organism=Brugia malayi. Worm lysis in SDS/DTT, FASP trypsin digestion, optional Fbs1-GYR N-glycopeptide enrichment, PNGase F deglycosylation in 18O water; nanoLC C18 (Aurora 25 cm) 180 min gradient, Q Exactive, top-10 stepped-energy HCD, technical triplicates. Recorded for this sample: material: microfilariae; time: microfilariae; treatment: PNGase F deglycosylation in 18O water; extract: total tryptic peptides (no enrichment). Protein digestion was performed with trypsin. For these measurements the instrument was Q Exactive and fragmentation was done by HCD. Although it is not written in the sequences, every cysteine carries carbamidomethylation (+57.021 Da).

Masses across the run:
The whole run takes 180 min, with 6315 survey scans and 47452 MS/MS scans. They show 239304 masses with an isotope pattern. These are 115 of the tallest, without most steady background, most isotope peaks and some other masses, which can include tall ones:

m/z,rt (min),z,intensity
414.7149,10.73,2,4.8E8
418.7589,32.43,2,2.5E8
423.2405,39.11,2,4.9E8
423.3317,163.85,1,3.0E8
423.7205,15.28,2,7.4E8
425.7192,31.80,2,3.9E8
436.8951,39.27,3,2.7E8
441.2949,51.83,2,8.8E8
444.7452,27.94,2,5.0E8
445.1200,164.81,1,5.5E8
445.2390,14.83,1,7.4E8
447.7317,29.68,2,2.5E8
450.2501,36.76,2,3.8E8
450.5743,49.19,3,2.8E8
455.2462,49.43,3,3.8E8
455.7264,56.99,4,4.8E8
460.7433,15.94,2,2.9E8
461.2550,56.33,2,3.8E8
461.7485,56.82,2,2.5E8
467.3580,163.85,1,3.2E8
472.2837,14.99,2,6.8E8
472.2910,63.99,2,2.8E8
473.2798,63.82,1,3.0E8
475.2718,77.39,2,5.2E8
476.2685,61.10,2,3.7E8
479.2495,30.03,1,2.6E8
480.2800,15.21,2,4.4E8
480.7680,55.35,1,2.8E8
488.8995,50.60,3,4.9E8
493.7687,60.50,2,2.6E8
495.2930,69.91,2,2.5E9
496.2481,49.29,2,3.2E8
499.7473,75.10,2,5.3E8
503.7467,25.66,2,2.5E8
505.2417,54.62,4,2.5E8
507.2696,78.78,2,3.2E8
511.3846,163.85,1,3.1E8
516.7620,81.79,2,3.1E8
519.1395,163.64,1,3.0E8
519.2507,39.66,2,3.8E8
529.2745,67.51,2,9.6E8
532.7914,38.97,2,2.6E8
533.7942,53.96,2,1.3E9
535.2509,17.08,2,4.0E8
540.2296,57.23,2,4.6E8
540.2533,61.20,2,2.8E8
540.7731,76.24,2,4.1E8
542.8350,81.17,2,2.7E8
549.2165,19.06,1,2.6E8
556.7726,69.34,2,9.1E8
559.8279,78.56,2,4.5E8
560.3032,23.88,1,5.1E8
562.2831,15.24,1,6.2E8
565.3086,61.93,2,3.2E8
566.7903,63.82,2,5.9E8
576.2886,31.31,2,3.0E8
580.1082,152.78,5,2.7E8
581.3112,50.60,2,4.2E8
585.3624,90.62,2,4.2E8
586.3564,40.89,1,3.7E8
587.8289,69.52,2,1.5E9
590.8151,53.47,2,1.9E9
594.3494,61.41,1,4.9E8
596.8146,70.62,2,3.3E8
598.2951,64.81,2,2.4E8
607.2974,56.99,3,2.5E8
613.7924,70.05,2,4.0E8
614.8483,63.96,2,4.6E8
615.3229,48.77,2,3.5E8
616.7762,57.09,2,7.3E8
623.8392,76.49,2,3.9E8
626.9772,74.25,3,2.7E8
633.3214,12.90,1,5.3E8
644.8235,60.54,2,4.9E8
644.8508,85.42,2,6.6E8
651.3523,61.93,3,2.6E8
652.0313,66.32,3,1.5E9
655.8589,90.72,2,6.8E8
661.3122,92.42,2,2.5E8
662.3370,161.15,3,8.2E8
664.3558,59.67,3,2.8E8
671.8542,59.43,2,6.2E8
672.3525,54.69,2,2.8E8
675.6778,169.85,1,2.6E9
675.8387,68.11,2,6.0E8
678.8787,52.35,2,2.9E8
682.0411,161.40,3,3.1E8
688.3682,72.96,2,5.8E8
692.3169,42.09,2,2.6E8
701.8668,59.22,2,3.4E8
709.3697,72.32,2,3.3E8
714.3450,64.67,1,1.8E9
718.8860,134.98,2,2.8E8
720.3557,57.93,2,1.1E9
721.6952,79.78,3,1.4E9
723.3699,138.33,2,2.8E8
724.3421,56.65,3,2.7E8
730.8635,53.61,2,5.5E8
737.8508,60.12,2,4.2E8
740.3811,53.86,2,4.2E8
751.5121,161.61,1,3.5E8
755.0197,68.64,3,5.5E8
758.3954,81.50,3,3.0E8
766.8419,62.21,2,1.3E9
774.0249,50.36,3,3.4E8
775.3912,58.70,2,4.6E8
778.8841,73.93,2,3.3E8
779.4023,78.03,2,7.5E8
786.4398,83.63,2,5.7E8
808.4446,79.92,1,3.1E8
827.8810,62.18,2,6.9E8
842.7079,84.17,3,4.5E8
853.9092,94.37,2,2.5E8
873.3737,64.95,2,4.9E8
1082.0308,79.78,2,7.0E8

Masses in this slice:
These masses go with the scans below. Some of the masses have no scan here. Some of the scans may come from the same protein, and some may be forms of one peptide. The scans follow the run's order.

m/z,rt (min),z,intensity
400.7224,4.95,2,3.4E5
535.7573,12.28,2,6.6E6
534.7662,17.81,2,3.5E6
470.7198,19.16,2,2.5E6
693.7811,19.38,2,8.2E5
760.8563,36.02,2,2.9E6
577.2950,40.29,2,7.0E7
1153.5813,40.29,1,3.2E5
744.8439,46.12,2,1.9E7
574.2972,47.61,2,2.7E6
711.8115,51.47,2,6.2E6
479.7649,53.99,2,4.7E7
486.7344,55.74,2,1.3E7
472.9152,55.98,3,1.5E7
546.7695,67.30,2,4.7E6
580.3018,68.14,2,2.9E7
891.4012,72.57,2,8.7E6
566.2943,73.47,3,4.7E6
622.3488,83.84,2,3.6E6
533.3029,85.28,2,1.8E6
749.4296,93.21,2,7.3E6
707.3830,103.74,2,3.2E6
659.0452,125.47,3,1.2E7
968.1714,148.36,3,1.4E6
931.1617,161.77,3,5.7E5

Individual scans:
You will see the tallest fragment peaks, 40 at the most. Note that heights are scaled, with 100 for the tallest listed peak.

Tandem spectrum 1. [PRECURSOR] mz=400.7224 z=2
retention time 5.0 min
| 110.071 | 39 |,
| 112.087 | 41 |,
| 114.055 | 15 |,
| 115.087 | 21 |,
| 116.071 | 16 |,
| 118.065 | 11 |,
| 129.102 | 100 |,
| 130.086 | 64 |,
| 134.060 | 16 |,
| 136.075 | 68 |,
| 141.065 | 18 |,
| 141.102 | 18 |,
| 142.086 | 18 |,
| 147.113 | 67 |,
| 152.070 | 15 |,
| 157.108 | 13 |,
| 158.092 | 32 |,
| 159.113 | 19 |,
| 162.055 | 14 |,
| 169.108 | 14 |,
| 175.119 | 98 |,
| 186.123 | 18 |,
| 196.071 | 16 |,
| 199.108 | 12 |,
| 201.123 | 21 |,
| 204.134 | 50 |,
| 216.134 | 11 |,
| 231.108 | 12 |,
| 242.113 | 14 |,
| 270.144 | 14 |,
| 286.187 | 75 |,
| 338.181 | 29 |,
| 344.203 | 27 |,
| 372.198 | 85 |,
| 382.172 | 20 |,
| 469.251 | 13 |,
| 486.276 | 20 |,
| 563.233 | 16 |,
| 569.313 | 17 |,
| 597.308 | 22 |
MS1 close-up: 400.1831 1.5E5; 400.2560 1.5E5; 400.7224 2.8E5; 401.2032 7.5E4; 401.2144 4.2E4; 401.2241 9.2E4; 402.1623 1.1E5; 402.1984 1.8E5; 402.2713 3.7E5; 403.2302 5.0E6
Peak identities:
112.087	imm. R-NH3
129.102	y1-H2O
130.086	y1-NH3
147.113	y1
186.123	y2-H2O
204.134	y2
344.203	a4
372.198	b4
469.251	b5
569.313	a6
597.308	b6
ID: RGTGPQGK
Chance of being right: 99%
Not ruled out: nothing close
Source protein: Bm8024 (Bm8024, A0A0K0JUJ1)

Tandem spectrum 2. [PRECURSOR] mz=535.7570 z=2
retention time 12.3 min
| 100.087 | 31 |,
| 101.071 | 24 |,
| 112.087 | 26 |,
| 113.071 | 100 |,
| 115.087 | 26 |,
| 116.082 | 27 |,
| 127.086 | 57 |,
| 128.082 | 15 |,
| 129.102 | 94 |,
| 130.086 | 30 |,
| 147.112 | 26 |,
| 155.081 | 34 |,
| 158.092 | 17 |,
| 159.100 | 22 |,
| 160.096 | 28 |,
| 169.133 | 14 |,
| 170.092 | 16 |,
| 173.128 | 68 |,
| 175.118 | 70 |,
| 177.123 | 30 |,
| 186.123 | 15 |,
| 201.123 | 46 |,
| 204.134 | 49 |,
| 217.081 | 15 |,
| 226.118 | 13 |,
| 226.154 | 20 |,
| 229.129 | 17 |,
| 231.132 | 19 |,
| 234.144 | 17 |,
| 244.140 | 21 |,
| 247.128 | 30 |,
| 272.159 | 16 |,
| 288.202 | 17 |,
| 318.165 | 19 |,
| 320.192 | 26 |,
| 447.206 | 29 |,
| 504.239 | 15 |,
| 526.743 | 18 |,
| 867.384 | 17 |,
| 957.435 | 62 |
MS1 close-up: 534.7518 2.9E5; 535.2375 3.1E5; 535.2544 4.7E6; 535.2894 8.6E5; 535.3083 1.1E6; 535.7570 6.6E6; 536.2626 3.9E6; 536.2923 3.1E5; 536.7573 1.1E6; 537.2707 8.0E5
Peak identities:
127.086	a2
129.102	y1-H2O
130.086	y1-NH3
147.112	y1
155.081	b2
186.123	y2-H2O
204.134	y2
867.384	b9
ID: GPEGPKGEDGK
Chance of being right: 90%
Not ruled out: nothing close
Source protein: Bm8024 (Bm8024, A0A0K0JUJ1)

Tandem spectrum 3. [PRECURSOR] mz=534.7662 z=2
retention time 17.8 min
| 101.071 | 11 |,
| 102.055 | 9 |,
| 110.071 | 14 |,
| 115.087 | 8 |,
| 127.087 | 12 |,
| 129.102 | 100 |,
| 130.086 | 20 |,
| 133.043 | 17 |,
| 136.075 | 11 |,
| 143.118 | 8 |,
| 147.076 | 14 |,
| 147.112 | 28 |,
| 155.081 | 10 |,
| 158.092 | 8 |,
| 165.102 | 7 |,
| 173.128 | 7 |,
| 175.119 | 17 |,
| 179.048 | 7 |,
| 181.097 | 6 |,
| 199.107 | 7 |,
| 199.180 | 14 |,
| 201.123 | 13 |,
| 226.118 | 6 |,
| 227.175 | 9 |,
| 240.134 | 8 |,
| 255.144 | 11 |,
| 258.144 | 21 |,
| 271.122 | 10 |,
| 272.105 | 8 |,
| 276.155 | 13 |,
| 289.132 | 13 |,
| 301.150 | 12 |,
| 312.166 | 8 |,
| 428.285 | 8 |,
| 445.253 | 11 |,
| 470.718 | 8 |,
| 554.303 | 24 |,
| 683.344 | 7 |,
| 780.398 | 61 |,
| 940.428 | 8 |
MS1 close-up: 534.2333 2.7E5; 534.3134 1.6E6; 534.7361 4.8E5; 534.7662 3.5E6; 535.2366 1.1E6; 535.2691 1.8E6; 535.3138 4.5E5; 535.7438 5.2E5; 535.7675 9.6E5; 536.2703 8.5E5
Peak identities:
102.055	imm. E
133.043	imm. C(cam)
158.092	y1-NH3
175.119	y1
226.118	internal-GPA
255.144	y2-NH3
271.122	b2-H2O
272.105	b2-NH3
289.132	b2
312.166	y3-NH3
470.718	y9++
554.303	y6
683.344	y7
780.398	y8
940.428	y9
ID: KCPEGPAGPR
Chance of being right: 99%
Not ruled out: nothing close
Source protein: Bm8024 (Bm8024, A0A0K0JUJ1)

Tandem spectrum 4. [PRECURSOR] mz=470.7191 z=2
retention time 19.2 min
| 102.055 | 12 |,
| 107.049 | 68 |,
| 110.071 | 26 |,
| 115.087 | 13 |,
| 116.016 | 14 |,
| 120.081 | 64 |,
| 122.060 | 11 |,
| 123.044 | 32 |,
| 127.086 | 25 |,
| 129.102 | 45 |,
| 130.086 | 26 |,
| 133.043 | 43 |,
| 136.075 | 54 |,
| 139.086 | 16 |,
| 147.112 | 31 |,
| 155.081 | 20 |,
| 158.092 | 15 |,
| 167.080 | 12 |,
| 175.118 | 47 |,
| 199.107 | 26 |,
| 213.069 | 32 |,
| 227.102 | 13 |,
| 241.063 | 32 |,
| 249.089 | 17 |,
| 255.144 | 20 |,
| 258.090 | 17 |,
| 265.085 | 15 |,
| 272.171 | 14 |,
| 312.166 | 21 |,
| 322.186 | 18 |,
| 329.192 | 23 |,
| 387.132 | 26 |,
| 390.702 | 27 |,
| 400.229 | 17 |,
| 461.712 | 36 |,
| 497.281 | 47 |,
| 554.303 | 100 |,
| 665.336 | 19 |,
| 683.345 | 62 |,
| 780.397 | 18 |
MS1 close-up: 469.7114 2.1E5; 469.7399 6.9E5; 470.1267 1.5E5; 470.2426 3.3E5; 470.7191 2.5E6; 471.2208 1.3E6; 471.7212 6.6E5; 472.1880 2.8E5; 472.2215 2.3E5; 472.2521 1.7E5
Against scan 3, the neutral mass is about 128.09 Da lighter. Shared peaks include that scan's y1, y6, y7 and y8.
Peak identities:
102.055	imm. E
127.086	internal-GP-CO
133.043	a1
155.081	internal-GP
158.092	y1-NH3
175.118	y1
199.107	internal-PE-CO
227.102	internal-PE
255.144	y2-NH3
258.090	b2
272.171	y2
312.166	y3-NH3
329.192	y3
387.132	b3
390.702	y8++
400.229	y4
461.712	prec-H2O++
497.281	y5
554.303	y6
665.336	y7-H2O
683.345	y7
780.397	y8
ID: CPEGPAGPR
Chance of being right: 99%
Not ruled out: nothing close
Source protein: Bm8024 (Bm8024, A0A0K0JUJ1)

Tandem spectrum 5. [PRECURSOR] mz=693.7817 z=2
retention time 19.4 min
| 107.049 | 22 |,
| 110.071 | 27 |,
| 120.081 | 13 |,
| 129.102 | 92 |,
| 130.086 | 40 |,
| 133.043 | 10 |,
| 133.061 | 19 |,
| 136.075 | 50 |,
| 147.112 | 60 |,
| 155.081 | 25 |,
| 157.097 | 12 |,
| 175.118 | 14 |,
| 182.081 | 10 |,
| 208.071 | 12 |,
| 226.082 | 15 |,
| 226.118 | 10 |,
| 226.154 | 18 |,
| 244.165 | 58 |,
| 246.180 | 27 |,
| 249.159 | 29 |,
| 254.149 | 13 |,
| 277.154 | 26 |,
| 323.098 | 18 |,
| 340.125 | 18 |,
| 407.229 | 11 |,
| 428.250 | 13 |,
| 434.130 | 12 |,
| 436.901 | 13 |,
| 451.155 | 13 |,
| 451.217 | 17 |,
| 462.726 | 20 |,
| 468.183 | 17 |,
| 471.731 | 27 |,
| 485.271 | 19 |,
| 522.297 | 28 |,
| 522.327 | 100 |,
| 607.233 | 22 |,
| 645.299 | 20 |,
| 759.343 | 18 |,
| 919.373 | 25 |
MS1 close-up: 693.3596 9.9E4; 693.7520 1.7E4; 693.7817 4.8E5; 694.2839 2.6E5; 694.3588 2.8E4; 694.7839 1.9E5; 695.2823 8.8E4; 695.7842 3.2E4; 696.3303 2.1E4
Peak identities:
129.102	y1-H2O
130.086	y1-NH3
133.043	imm. C(cam)
147.112	y1
208.071	b2-H2O
226.082	b2
226.154	y2-H2O
244.165	y2
323.098	b3-NH3
340.125	b3
428.250	y4
451.155	b4-NH3
468.183	b4
485.271	y5
645.299	y6
759.343	y7
919.373	y8
ID: (-17.03)-QNNQCNCGPSPK
Chance of being right: 99%
Not ruled out: nothing close
Source protein: Bm8024 (Bm8024, A0A0K0JUJ1)

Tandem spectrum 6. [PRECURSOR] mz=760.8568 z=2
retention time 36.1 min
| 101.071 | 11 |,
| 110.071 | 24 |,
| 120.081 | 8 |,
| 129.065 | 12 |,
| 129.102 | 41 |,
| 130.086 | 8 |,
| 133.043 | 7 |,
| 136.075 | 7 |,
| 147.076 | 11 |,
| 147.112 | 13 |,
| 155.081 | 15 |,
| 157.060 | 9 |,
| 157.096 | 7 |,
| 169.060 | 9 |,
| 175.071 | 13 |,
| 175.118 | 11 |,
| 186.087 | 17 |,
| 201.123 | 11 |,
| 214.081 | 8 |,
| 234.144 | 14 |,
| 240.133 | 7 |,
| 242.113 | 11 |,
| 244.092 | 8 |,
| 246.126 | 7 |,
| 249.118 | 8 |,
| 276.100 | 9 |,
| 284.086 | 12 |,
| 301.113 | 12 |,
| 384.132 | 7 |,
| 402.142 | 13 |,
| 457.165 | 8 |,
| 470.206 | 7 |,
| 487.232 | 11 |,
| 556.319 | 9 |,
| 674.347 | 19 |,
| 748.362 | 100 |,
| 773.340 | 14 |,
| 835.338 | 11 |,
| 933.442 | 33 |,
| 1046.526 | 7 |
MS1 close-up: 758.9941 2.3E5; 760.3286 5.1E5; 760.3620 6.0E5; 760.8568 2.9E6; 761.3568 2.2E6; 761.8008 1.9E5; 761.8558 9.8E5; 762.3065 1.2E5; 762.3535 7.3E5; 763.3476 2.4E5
Peak identities:
101.071	imm. Q
129.102	y1-H2O
130.086	y1-NH3
133.043	imm. C(cam)
147.076	a2
147.112	y1
155.081	internal-PG
157.060	b2-H2O
175.071	b2
186.087	internal-GQ
201.123	internal-LS
214.081	b3-H2O
234.144	y2
242.113	internal-PGS
244.092	internal-QD
301.113	internal-GQD
402.142	internal-PGSC
457.165	b5-H2O
748.362	y7
773.340	b8
933.442	y9
1046.526	y10
ID: SSGQDLGQPGSCLSK
Chance of being right: 90%
Not ruled out: nothing close
Source protein: BMA-EMB-9, isoform a (Bma-emb-9, A0A1I9G4A2)

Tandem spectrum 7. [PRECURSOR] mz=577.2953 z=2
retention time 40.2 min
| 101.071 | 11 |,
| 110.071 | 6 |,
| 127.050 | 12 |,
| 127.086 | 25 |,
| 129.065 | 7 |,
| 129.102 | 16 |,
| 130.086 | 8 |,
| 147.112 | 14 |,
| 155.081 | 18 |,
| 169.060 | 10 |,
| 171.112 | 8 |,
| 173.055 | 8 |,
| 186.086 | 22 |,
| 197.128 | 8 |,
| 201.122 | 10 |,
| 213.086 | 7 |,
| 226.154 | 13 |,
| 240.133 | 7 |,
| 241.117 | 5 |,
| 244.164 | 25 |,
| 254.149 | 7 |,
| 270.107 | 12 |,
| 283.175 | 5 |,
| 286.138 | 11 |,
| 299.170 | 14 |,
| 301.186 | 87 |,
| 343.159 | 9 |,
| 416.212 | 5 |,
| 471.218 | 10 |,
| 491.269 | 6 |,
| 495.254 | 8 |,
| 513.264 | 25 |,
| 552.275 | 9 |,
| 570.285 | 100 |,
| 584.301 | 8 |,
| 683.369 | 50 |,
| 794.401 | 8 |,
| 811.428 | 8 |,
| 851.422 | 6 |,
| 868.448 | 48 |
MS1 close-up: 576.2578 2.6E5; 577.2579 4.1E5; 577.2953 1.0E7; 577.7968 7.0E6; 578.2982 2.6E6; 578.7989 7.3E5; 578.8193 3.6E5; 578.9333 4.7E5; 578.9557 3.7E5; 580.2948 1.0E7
Peak identities:
101.071	imm. Q
127.086	internal-GP-CO
129.102	y1-H2O
130.086	y1-NH3
147.112	y1
155.081	internal-GP
171.112	internal-IG
173.055	b2
186.086	internal-GQ
213.086	internal-PD
226.154	y2-H2O
244.164	y2
270.107	internal-GPD
283.175	y3-H2O
286.138	b3
299.170	internal-IGQ
301.186	y3
343.159	b4
416.212	y4
471.218	b5
491.269	y10++
495.254	y5-H2O
513.264	y5
552.275	y6-H2O
570.285	y6
584.301	b6
683.369	y7
794.401	y8-NH3
811.428	y8
851.422	y9-NH3
868.448	y9
ID: GDIGQIGPDGPK
Chance of being right: 99%
Not ruled out: nothing close
Source protein: Bm8024 (Bm8024, A0A0K0JUJ1)

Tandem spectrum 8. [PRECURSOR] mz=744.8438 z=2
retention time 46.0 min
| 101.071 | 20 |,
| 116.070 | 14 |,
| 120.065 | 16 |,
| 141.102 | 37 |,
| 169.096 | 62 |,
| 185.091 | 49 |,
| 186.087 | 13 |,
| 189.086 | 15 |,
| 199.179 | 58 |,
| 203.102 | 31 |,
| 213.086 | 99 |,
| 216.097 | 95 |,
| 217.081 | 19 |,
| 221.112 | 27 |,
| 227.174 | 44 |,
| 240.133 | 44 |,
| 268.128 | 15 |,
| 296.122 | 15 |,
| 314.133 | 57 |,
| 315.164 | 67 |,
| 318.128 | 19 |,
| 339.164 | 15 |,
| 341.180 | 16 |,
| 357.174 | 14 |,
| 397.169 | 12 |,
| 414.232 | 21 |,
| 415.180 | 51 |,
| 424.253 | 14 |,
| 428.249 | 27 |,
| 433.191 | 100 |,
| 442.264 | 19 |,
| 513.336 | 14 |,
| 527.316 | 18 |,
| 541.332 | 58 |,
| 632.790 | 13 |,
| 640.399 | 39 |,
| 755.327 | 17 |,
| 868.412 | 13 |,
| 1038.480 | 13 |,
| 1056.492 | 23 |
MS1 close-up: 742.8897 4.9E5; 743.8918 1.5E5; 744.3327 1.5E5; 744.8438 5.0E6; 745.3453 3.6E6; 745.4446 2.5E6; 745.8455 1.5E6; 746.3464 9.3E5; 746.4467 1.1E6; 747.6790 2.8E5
Peak identities:
101.071	imm. Q
120.065	y1
189.086	b2
203.102	y2-H2O
221.112	y2
240.133	internal-PAA
268.128	b3-H2O
296.122	internal-PDT-H2O
314.133	internal-PDT
318.128	y3-H2O
339.164	b4-H2O
341.180	internal-TPAA
357.174	b4
415.180	y4-H2O
433.191	y4
1038.480	b11-H2O
1056.492	b11
ID: STPAATGQNDLPDTT
Chance of being right: 90%
Not ruled out: nothing close
Source protein: Adenosine 5'-monophosphoramidase HINT3 (bma-hint-3, A0A0I9N5X2)

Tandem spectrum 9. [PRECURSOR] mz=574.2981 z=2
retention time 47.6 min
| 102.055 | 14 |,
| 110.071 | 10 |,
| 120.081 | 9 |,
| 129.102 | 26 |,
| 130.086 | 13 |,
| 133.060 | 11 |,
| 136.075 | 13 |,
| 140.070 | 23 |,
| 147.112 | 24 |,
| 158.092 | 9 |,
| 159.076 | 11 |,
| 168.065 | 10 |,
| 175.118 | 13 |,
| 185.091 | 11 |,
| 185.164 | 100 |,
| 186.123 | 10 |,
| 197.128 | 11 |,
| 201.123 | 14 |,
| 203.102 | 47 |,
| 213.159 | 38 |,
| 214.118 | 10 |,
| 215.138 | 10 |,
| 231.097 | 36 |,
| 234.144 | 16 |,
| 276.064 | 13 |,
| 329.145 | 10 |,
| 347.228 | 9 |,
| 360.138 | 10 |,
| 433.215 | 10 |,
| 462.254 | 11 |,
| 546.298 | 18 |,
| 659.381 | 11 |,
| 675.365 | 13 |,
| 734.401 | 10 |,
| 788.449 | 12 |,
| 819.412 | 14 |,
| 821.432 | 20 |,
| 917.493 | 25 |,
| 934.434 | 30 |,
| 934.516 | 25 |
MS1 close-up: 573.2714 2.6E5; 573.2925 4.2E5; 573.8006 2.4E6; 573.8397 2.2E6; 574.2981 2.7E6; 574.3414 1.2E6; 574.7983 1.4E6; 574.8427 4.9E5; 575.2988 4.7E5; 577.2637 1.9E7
Peak identities:
102.055	imm. E
129.102	y1-H2O
130.086	y1-NH3
147.112	y1
203.102	a2
231.097	b2
234.144	y2
329.145	internal-NVD
347.228	y3
360.138	b3
462.254	y4
675.365	y6
788.449	y7
917.493	y8
ID: TEEINVDLSK
Chance of being right: 99%
Not ruled out: nothing close
Source protein: Sorting nexin (Bma-snx-6, A0A4E9FMV8)

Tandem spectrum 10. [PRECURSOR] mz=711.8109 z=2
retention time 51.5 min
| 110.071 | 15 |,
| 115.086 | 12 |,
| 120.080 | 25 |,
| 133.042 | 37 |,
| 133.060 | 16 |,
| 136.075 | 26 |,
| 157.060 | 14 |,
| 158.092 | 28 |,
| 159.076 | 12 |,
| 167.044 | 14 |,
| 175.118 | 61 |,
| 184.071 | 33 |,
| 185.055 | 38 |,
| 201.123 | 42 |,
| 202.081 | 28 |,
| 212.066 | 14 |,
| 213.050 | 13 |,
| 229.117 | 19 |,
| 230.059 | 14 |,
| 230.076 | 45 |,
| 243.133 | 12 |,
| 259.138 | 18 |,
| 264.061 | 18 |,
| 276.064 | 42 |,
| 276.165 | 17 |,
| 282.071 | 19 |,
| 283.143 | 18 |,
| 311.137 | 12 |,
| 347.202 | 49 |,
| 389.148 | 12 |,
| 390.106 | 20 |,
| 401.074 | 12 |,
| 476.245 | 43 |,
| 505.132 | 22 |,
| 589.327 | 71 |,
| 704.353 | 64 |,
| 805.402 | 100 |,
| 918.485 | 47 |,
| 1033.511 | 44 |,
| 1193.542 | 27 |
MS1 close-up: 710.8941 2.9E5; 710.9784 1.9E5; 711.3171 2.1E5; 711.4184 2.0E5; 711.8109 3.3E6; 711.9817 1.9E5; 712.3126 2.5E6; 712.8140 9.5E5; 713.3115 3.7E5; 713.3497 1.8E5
Peak identities:
133.042	imm. C(cam)
158.092	y1-NH3
175.118	y1
201.123	internal-DL-CO
202.081	a2
212.066	b2-H2O
213.050	b2-NH3
229.117	internal-DL
230.076	b2
243.133	internal-IE
259.138	y2-NH3
276.064	internal-DC
276.165	y2
347.202	y3
389.148	internal-CDL
390.106	b3
476.245	y4
505.132	b4
589.327	y5
704.353	y6
805.402	y7
918.485	y8
1033.511	y9
1193.542	y10
ID: NDCDLTDIEATR
Chance of being right: 99%
Not ruled out: nothing close
Source protein: GDP-L-fucose synthase (Bma-ger-1, A0A7I4KKT4)

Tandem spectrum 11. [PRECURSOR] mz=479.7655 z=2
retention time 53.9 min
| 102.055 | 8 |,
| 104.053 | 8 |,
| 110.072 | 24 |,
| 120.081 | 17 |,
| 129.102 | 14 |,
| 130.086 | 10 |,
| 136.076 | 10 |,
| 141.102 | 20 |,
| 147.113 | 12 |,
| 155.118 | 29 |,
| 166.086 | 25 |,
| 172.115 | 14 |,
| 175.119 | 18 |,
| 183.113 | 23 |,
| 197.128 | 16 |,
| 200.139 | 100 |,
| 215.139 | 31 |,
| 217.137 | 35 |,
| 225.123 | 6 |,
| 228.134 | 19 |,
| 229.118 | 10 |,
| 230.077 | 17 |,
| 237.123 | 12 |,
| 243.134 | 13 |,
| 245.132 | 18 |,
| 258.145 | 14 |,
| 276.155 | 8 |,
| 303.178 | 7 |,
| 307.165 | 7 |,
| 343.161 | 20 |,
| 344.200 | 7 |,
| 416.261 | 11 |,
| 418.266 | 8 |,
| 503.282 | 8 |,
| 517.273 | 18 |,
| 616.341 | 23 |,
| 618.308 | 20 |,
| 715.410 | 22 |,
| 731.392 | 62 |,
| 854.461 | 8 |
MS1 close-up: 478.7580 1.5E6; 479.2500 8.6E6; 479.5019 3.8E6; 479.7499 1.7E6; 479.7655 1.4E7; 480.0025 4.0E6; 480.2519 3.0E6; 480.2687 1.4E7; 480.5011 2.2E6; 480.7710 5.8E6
Peak identities:
102.055	imm. E
129.102	y1-H2O
130.086	y1-NH3
147.113	y1
200.139	a2
228.134	b2
258.145	y2-H2O
276.155	y2
343.161	internal-IDN
503.282	y4
618.308	y5
731.392	y6
ID: NIIDNLEK
Chance of being right: 99%
Not ruled out: nothing close
Source protein: Adenosine 5'-monophosphoramidase HINT3 (bma-hint-3, A0A0I9N5X2)

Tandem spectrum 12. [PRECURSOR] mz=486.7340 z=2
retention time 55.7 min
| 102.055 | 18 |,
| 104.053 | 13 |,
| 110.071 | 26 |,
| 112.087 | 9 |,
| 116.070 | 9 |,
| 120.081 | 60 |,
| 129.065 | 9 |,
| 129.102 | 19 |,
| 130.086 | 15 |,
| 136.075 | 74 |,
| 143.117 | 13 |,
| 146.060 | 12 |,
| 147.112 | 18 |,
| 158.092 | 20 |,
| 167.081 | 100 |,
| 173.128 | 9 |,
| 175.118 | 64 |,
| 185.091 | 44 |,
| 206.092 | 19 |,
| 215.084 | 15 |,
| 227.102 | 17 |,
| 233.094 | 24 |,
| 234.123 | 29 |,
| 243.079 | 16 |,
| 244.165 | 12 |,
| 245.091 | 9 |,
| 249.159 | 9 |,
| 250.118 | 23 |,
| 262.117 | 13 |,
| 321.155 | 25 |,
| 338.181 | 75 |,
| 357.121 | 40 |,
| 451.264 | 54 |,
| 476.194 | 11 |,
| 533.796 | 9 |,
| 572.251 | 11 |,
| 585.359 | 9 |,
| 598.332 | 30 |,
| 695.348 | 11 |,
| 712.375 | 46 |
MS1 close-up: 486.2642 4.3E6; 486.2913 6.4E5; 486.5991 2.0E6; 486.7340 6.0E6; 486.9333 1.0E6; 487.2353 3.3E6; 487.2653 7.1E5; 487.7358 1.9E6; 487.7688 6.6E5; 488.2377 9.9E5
Peak identities:
102.055	a1
104.053	imm. M
112.087	imm. R-NH3
120.081	imm. F
136.075	imm. Y
158.092	y1-NH3
175.118	y1
233.094	a2
234.123	internal-NF-CO
243.079	b2-H2O
262.117	internal-NF
321.155	y2-NH3
338.181	y2
357.121	b3-H2O
451.264	y3
598.332	y4
695.348	y5-NH3
712.375	y5
ID: EMNFIYR
Chance of being right: 99%
Not ruled out: nothing close
Source protein: Adenosine 5'-monophosphoramidase HINT3 (bma-hint-3, A0A0I9N5X2)

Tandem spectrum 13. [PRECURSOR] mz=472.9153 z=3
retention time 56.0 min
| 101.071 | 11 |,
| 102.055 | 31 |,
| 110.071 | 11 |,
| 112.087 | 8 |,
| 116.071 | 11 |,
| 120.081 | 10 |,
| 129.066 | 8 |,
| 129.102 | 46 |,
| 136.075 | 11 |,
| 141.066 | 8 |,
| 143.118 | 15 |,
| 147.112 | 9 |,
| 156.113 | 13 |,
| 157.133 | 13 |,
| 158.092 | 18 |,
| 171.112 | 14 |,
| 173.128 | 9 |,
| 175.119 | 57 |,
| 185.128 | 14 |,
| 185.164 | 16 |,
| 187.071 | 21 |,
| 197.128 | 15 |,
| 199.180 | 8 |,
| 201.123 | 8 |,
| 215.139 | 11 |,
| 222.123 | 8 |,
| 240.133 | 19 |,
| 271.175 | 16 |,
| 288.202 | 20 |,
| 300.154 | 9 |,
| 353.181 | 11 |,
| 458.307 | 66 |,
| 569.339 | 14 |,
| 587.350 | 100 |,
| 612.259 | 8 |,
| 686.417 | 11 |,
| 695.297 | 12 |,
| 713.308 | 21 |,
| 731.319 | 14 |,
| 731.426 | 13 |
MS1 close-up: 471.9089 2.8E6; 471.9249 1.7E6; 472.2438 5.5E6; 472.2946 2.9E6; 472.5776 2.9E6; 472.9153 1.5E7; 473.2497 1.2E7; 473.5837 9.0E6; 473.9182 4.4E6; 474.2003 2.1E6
Peak identities:
102.055	a1
112.087	imm. R-NH3
143.118	internal-GL-CO
158.092	y1-NH3
171.112	internal-GL
173.128	internal-TV-CO
175.119	y1
187.071	internal-GE
201.123	internal-TV
240.133	b2-H2O
271.175	y2-NH3
288.202	y2
300.154	internal-EGL
458.307	y4
569.339	y5-H2O
587.350	y5
612.259	b6-H2O
686.417	y6
713.308	b7-H2O
731.319	b7
ID: EKGEADTVEGLLR
Chance of being right: 90%
Not ruled out: nothing close
Source protein: Adenosine 5'-monophosphoramidase HINT3 (bma-hint-3, A0A0I9N5X2)

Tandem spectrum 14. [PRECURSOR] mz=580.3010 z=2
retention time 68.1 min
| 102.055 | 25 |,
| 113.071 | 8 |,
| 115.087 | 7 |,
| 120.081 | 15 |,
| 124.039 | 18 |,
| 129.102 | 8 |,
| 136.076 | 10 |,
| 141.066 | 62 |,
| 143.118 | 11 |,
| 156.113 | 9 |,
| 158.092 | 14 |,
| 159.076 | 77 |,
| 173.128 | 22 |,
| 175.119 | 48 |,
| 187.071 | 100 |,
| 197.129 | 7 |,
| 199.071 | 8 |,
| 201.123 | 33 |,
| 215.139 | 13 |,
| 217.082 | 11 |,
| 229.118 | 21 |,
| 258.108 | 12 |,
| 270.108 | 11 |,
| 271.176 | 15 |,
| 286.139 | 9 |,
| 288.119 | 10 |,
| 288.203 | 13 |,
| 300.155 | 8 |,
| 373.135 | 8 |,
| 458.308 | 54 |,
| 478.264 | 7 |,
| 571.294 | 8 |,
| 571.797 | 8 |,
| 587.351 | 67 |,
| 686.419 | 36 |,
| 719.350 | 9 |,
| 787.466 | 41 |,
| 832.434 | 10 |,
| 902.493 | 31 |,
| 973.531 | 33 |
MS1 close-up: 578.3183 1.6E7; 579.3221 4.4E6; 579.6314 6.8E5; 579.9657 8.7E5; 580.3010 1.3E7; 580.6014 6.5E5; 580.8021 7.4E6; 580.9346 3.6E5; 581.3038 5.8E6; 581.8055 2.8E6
Against scan 13, this peptide measures about 257.14 Da lighter. The peaks in common include scan 13's y1, y2, y4, y5 and y6.
Peak identities:
102.055	imm. E
158.092	y1-NH3
159.076	a2
173.128	internal-TV-CO
175.119	y1
187.071	b2
199.071	internal-DT-H2O
201.123	internal-TV
217.082	internal-DT
229.118	internal-VE
258.108	b3
270.108	internal-ADT-H2O
271.176	y2-NH3
286.139	internal-VEG
288.119	internal-ADT
288.203	y2
300.155	internal-EGL
373.135	b4
458.308	y4
478.264	y9-H2O++
571.294	prec-H2O++
571.797	prec-H2O++ iso1
587.351	y5
686.419	y6
787.466	y7
902.493	y8
973.531	y9
ID: GEADTVEGLLR
Chance of being right: 99%
Not ruled out: nothing close
Source protein: Adenosine 5'-monophosphoramidase HINT3 (bma-hint-3, A0A0I9N5X2)

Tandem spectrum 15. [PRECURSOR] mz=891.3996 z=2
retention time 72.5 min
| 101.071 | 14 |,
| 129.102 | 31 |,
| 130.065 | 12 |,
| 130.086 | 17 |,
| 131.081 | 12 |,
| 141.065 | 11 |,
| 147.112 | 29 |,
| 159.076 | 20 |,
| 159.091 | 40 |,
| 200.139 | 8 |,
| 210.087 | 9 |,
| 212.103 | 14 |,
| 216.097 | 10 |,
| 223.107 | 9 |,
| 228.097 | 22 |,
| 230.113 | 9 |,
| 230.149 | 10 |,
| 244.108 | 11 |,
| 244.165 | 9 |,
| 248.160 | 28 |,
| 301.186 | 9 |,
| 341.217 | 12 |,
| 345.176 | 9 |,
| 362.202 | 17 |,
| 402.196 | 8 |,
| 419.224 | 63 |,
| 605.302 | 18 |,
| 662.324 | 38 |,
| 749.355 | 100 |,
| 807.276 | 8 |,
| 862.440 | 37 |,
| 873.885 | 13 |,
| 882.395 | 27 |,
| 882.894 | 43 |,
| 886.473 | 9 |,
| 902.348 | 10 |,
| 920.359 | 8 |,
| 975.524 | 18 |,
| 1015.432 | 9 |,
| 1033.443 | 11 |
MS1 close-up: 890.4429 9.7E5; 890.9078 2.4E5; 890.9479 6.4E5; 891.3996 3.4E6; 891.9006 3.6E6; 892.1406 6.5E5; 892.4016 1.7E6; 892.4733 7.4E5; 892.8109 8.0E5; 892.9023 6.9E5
Peak identities: none
ID: no confident match

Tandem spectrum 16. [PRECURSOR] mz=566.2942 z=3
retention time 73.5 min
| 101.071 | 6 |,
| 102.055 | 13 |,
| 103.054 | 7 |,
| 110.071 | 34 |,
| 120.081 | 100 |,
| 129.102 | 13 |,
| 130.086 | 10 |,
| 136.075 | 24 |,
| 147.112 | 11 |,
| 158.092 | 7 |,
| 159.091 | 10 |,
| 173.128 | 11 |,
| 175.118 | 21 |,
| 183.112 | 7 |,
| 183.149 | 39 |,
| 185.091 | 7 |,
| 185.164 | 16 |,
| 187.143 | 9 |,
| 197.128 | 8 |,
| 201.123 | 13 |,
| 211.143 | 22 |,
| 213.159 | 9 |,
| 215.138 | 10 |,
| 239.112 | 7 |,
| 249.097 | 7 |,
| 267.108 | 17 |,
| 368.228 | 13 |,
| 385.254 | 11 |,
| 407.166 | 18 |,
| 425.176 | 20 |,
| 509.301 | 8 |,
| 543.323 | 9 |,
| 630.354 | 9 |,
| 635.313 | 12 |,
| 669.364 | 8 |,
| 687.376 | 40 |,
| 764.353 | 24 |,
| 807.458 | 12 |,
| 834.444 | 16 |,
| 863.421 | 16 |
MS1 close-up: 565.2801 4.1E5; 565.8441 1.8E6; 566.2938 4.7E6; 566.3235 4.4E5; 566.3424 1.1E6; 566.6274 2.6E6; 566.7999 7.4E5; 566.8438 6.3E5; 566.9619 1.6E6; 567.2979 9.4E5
Peak identities:
102.055	imm. E
110.071	imm. H
120.081	imm. F
158.092	y1-NH3
175.118	y1
183.149	internal-PL-CO
211.143	internal-PL
239.112	a2
249.097	b2-H2O
267.108	b2
368.228	y3-NH3
385.254	y3
407.166	b4-H2O
425.176	b4
543.323	y5
630.354	y6
635.313	b6
669.364	y7-H2O
687.376	y7
764.353	b7
834.444	y8
863.421	b8
ID: HEGTPLEVFGSGTPLR
Chance of being right: 99%
Not ruled out: nothing close
Source protein: GDP-L-fucose synthase (Bma-ger-1, A0A7I4KKT4)

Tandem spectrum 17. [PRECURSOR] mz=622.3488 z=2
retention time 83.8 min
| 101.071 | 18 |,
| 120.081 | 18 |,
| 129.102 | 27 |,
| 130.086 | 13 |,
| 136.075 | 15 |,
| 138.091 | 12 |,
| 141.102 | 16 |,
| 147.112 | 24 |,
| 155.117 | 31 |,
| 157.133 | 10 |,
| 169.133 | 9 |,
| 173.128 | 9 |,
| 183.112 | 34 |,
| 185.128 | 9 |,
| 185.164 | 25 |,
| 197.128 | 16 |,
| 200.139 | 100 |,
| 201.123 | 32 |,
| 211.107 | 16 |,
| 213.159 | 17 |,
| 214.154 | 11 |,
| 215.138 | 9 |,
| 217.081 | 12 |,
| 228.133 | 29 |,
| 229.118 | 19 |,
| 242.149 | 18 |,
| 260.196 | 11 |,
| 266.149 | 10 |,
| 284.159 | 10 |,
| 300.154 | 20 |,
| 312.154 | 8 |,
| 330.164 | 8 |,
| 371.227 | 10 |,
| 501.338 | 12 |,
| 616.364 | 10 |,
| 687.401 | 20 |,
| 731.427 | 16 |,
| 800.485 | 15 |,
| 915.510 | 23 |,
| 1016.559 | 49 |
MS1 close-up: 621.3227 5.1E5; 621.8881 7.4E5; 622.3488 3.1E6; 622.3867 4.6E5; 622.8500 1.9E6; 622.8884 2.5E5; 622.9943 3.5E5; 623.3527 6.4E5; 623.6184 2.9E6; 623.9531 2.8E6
Peak identities:
101.071	imm. Q
129.102	y1-H2O
130.086	y1-NH3
147.112	y1
157.133	internal-LA-CO
185.128	internal-LA
197.128	internal-LT-H2O
200.139	a2
201.123	internal-DL-CO
211.107	b2-NH3
214.154	internal-LQ-CO
215.138	internal-LT
217.081	internal-TD
228.133	b2
229.118	internal-DL
242.149	internal-LQ
260.196	y2
300.154	internal-DLA
312.154	b3-NH3
330.164	internal-LTD
371.227	y3-NH3
501.338	y4
616.364	y5
687.401	y6
800.485	y7
915.510	y8
1016.559	y9
ID: NLTDLADLQIK
Chance of being right: 99%
Not ruled out: nothing close
Source protein: Sorting nexin (Bma-snx-6, A0A4E9FMV8)

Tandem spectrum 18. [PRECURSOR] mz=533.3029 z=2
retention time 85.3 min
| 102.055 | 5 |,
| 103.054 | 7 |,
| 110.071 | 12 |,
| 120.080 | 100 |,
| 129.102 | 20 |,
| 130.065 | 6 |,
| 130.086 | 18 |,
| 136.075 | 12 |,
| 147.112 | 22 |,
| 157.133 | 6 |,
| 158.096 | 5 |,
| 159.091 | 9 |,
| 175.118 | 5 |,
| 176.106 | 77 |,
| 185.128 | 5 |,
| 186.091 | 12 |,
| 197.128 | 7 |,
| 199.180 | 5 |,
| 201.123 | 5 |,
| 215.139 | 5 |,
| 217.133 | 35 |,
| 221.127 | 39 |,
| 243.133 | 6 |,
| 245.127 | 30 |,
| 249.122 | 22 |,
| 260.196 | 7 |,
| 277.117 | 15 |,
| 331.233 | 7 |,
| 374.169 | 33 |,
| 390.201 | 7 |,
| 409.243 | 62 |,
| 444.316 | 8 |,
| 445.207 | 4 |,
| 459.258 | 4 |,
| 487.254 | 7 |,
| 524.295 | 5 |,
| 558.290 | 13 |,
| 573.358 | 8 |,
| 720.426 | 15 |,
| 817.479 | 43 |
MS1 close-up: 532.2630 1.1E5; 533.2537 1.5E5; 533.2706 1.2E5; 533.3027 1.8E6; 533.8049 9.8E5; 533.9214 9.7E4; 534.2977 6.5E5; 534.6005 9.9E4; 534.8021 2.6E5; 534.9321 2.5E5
Peak identities:
102.055	imm. E
120.080	imm. F
129.102	y1-H2O
130.086	y1-NH3
147.112	y1
157.133	internal-IA-CO
185.128	internal-IA
215.139	internal-EI-CO
217.133	internal-PF-CO
221.127	a2
243.133	internal-EI
245.127	internal-PF
249.122	b2
260.196	y2
277.117	internal-FE
331.233	y3
374.169	internal-PFE
390.201	internal-FEI
409.243	y7++
444.316	y4
487.254	internal-PFEI
524.295	prec-H2O++
558.290	internal-PFEIA
573.358	y5
720.426	y6
817.479	y7
ID: FTPFEIAIK
Chance of being right: 99%
Not ruled out: nothing close
Source protein: GDP-L-fucose synthase (Bma-ger-1, A0A7I4KKT4)

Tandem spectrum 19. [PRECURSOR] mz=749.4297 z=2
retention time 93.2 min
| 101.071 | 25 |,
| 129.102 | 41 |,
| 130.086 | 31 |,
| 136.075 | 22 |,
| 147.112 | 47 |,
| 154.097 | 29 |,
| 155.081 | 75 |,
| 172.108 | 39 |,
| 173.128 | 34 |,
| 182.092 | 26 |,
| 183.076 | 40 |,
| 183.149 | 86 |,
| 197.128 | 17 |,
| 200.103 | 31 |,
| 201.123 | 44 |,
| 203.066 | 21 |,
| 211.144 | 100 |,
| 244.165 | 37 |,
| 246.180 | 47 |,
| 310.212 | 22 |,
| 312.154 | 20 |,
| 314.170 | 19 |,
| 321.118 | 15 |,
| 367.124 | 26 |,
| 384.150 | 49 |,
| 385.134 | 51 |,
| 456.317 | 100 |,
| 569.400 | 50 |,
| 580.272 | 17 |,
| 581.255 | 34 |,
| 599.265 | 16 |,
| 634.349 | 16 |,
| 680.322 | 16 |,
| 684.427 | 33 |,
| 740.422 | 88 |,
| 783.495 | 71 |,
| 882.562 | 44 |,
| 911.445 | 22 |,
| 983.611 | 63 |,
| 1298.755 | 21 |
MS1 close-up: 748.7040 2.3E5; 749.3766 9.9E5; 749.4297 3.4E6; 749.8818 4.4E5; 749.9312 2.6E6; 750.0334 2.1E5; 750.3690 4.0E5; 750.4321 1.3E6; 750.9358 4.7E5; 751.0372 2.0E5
Peak identities:
101.071	a1
129.102	y1-H2O
130.086	y1-NH3
147.112	y1
172.108	a2
173.128	internal-TV-CO
182.092	b2-H2O
183.076	b2-NH3
183.149	internal-LP-CO
200.103	b2
201.123	internal-TV
203.066	internal-SD
211.144	internal-LP
246.180	y2
310.212	internal-PLV
314.170	internal-VVD
384.150	b4-H2O
385.134	b4-NH3
456.317	y4
569.400	y5
599.265	b6-NH3
684.427	y6
740.422	prec-H2O++
783.495	y7
882.562	y8
911.445	b9-H2O
983.611	y9
1298.755	y12
ID: QASDLTVVDLPLVK
Chance of being right: 99%
Not ruled out: nothing close
Source protein: Adenosine 5'-monophosphoramidase HINT3 (bma-hint-3, A0A0I9N5X2)

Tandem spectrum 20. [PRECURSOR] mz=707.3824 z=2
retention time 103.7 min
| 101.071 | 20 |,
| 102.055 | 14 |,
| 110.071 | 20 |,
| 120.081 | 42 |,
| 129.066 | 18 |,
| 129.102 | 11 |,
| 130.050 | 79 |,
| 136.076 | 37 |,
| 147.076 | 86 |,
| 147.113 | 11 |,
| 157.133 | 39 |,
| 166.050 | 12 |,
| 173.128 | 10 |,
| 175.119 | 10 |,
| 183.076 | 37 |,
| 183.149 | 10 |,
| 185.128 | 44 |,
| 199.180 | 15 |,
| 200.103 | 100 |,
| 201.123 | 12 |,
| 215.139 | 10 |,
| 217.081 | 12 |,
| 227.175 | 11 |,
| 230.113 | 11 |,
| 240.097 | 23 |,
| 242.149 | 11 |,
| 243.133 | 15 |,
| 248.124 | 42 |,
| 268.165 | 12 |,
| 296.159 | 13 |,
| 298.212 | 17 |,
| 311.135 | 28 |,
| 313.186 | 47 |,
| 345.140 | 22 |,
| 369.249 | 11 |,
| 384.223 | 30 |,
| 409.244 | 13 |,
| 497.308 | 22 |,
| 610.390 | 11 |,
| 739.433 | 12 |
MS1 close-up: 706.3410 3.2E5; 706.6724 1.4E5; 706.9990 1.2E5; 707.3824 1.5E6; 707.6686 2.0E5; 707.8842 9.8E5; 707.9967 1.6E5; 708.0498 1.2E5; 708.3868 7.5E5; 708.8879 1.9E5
Peak identities:
101.071	imm. Q
102.055	imm. E
129.066	y1-H2O
130.050	y1-NH3
147.076	y1
157.133	internal-IA-CO
183.076	b2-NH3
185.128	internal-IA
199.180	internal-LL-CO
200.103	b2
215.139	internal-LE-CO
217.081	internal-DT
227.175	internal-LL
230.113	y2-H2O
242.149	internal-QI
243.133	internal-LE
248.124	y2
296.159	b3-NH3
298.212	internal-IAL
313.186	b3
345.140	y3-H2O
384.223	b4
497.308	b5
610.390	b6
739.433	b7
ID: AQIALLEQALDTQ
Chance of being right: 99%
Not ruled out: nothing close
Source protein: Sorting nexin (Bma-snx-6, A0A4E9FMV8)

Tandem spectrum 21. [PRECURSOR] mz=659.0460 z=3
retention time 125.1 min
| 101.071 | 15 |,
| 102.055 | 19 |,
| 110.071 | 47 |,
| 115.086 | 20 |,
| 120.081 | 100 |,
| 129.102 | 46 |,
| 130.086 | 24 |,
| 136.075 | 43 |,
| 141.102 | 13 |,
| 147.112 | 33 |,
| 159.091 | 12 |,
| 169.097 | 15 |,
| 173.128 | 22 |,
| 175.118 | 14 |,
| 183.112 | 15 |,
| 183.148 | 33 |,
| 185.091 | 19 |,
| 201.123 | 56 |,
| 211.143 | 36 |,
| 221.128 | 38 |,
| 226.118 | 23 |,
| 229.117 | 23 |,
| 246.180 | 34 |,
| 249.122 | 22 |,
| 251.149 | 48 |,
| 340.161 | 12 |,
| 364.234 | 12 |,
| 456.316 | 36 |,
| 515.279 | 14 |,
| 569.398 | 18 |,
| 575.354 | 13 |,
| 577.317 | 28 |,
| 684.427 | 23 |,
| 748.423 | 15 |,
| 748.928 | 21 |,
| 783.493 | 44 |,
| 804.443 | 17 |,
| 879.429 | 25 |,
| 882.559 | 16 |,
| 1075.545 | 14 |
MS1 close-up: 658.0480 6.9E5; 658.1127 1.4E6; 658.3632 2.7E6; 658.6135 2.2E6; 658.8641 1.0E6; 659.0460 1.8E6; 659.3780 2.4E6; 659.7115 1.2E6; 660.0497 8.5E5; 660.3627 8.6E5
Against scan 19, the neutral mass is about 477.27 Da heavier. Shared peaks include scan 19's y1, y2, y4, y5, y6, y7 and y8.
Peak identities:
101.071	imm. Q
110.071	imm. H
129.102	y1-H2O
130.086	y1-NH3
147.112	y1
246.180	y2
251.149	b2
364.234	b3
456.316	y4
569.398	y5
684.427	y6
783.493	y7
879.429	b8
882.559	y8
1075.545	b10-H2O
ID: LHINQASDLTVVDLPLVK
Chance of being right: 99%
Not ruled out: nothing close
Source protein: Adenosine 5'-monophosphoramidase HINT3 (bma-hint-3, A0A0I9N5X2)

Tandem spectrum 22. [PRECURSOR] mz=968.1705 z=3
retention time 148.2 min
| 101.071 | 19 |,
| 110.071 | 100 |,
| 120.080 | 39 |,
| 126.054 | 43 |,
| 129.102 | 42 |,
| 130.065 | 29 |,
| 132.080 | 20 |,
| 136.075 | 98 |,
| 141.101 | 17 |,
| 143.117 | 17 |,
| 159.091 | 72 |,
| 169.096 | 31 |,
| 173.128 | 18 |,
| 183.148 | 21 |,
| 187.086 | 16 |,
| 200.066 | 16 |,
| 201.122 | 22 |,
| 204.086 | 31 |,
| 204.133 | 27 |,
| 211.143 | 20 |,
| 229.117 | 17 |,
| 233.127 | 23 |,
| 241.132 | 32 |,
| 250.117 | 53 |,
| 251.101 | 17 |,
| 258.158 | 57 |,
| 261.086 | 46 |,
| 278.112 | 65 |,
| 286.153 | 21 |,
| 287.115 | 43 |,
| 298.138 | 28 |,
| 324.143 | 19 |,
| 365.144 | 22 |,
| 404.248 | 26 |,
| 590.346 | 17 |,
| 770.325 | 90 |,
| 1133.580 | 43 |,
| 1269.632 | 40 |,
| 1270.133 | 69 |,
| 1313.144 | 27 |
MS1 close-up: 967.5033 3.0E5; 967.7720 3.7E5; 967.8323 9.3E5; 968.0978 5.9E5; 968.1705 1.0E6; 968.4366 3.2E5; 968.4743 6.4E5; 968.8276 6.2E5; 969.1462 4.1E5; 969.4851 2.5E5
Peak identities:
120.080	imm. F
129.102	y1-H2O
1133.580	y11
ID: LVSIVEFDPDGNPTGIIPLIDGGTEGFK via the M+2 peak
Chance of being right: 35%
Not ruled out: other (65%)
Source protein: NEDD8-activating enzyme E1 catalytic subunit (Bma-rfl-1, A0A0I9N5W7), if the peptide is right

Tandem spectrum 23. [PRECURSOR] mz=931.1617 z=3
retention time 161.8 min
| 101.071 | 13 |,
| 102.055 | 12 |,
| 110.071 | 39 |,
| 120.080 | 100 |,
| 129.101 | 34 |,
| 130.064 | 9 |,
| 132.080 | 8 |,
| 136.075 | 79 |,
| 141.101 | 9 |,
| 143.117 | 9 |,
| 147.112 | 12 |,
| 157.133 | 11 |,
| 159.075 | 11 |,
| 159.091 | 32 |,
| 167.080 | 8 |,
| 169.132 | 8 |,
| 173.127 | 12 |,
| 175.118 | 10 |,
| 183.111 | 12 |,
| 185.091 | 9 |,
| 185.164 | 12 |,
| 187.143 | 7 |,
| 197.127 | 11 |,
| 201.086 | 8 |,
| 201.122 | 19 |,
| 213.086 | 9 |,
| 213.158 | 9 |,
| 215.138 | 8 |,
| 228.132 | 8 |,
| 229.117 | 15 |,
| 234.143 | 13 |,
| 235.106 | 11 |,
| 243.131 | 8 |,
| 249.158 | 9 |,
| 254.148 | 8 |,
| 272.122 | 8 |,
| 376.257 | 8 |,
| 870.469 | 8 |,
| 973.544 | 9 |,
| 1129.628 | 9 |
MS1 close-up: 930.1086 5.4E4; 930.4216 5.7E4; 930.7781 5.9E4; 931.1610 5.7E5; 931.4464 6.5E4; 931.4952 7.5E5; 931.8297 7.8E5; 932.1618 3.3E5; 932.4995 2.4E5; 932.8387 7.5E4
Peak identities:
101.071	imm. Q
129.101	y1-H2O
136.075	imm. Y
147.112	y1
201.122	y4-NH3++
234.143	y2
272.122	internal-GVD
870.469	b8
973.544	y9
1129.628	y11
ID: IPSLMQTVLYCDLQGVDLVLDALSK
Chance of being right: 60%
Not ruled out: EPKPGTKMESGLVPRASVTQDHIVSK (10%); other (30%)
Another sequence also explains some of the peaks.
Source protein: Ubiquitin--protein ligase EDD, putative (Bma-ubr-5, A0A4E9EZY0), if the peptide is right

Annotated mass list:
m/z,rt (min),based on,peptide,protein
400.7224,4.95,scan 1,RGTGPQGK,Bm8024 (A0A0K0JUJ1)
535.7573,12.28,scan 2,GPEGPKGEDGK,Bm8024 (A0A0K0JUJ1)
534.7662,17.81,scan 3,KCPEGPAGPR,Bm8024 (A0A0K0JUJ1)
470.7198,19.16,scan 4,CPEGPAGPR,Bm8024 (A0A0K0JUJ1)
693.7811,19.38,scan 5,(-17.03)-QNNQCNCGPSPK,Bm8024 (A0A0K0JUJ1)
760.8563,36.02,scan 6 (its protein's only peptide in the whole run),SSGQDLGQPGSCLSK,Bma-emb-9 (rests on one peptide)
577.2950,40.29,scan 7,GDIGQIGPDGPK,Bm8024 (A0A0K0JUJ1)
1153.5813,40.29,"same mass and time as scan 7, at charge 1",GDIGQIGPDGPK,Bm8024 (A0A0K0JUJ1)
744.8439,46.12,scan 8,STPAATGQNDLPDTT,bma-hint-3
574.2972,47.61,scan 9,TEEINVDLSK,Bma-snx-6
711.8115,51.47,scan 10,NDCDLTDIEATR,Bma-ger-1
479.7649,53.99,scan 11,NIIDNLEK,bma-hint-3
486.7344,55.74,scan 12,EMNFIYR,bma-hint-3
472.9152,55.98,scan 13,EKGEADTVEGLLR,bma-hint-3
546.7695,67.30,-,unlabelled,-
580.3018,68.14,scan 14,GEADTVEGLLR,bma-hint-3
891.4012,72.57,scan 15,unlabelled,-
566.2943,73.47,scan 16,HEGTPLEVFGSGTPLR,Bma-ger-1
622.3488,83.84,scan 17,NLTDLADLQIK,Bma-snx-6
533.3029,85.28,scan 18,FTPFEIAIK,Bma-ger-1
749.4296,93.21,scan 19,QASDLTVVDLPLVK,bma-hint-3
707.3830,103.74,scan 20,AQIALLEQALDTQ,Bma-snx-6
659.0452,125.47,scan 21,LHINQASDLTVVDLPLVK,bma-hint-3
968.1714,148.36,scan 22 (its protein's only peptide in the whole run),LVSIVEFDPDGNPTGIIPLIDGGTEGFK via the M+2 peak (only a guess),"Bma-rfl-1, if the peptide is right (rests on one peptide)"
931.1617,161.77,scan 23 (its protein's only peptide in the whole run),IPSLMQTVLYCDLQGVDLVLDALSK (uncertain),"Bma-ubr-5, if the peptide is right (rests on one peptide)"

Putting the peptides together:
- Scans 1, 2, 3, 4, 5 and 7: 6 peptides of Bm8024 (Bm8024, A0A0K0JUJ1). These scans cover residues 82-103, 183-194, 206-213 and 221-231 of its 313 residues.
- Scans 8, 11, 12, 13, 14, 19 and 21: 7 peptides of Adenosine 5'-monophosphoramidase HINT3 (bma-hint-3, A0A0I9N5X2). These scans cover residues 48-65, 81-93, 117-123, 138-145 and 161-175 of its 175 residues.
- Scans 9, 17 and 20: 3 peptides of Sorting nexin (Bma-snx-6, A0A4E9FMV8). These scans cover residues 49-58, 407-417 and 421-433 of its 433 residues.
- Scans 10, 16 and 18: 3 peptides of GDP-L-fucose synthase (Bma-ger-1, A0A7I4KKT4). These scans cover residues 56-67, 212-227 and 310-318 of its 333 residues.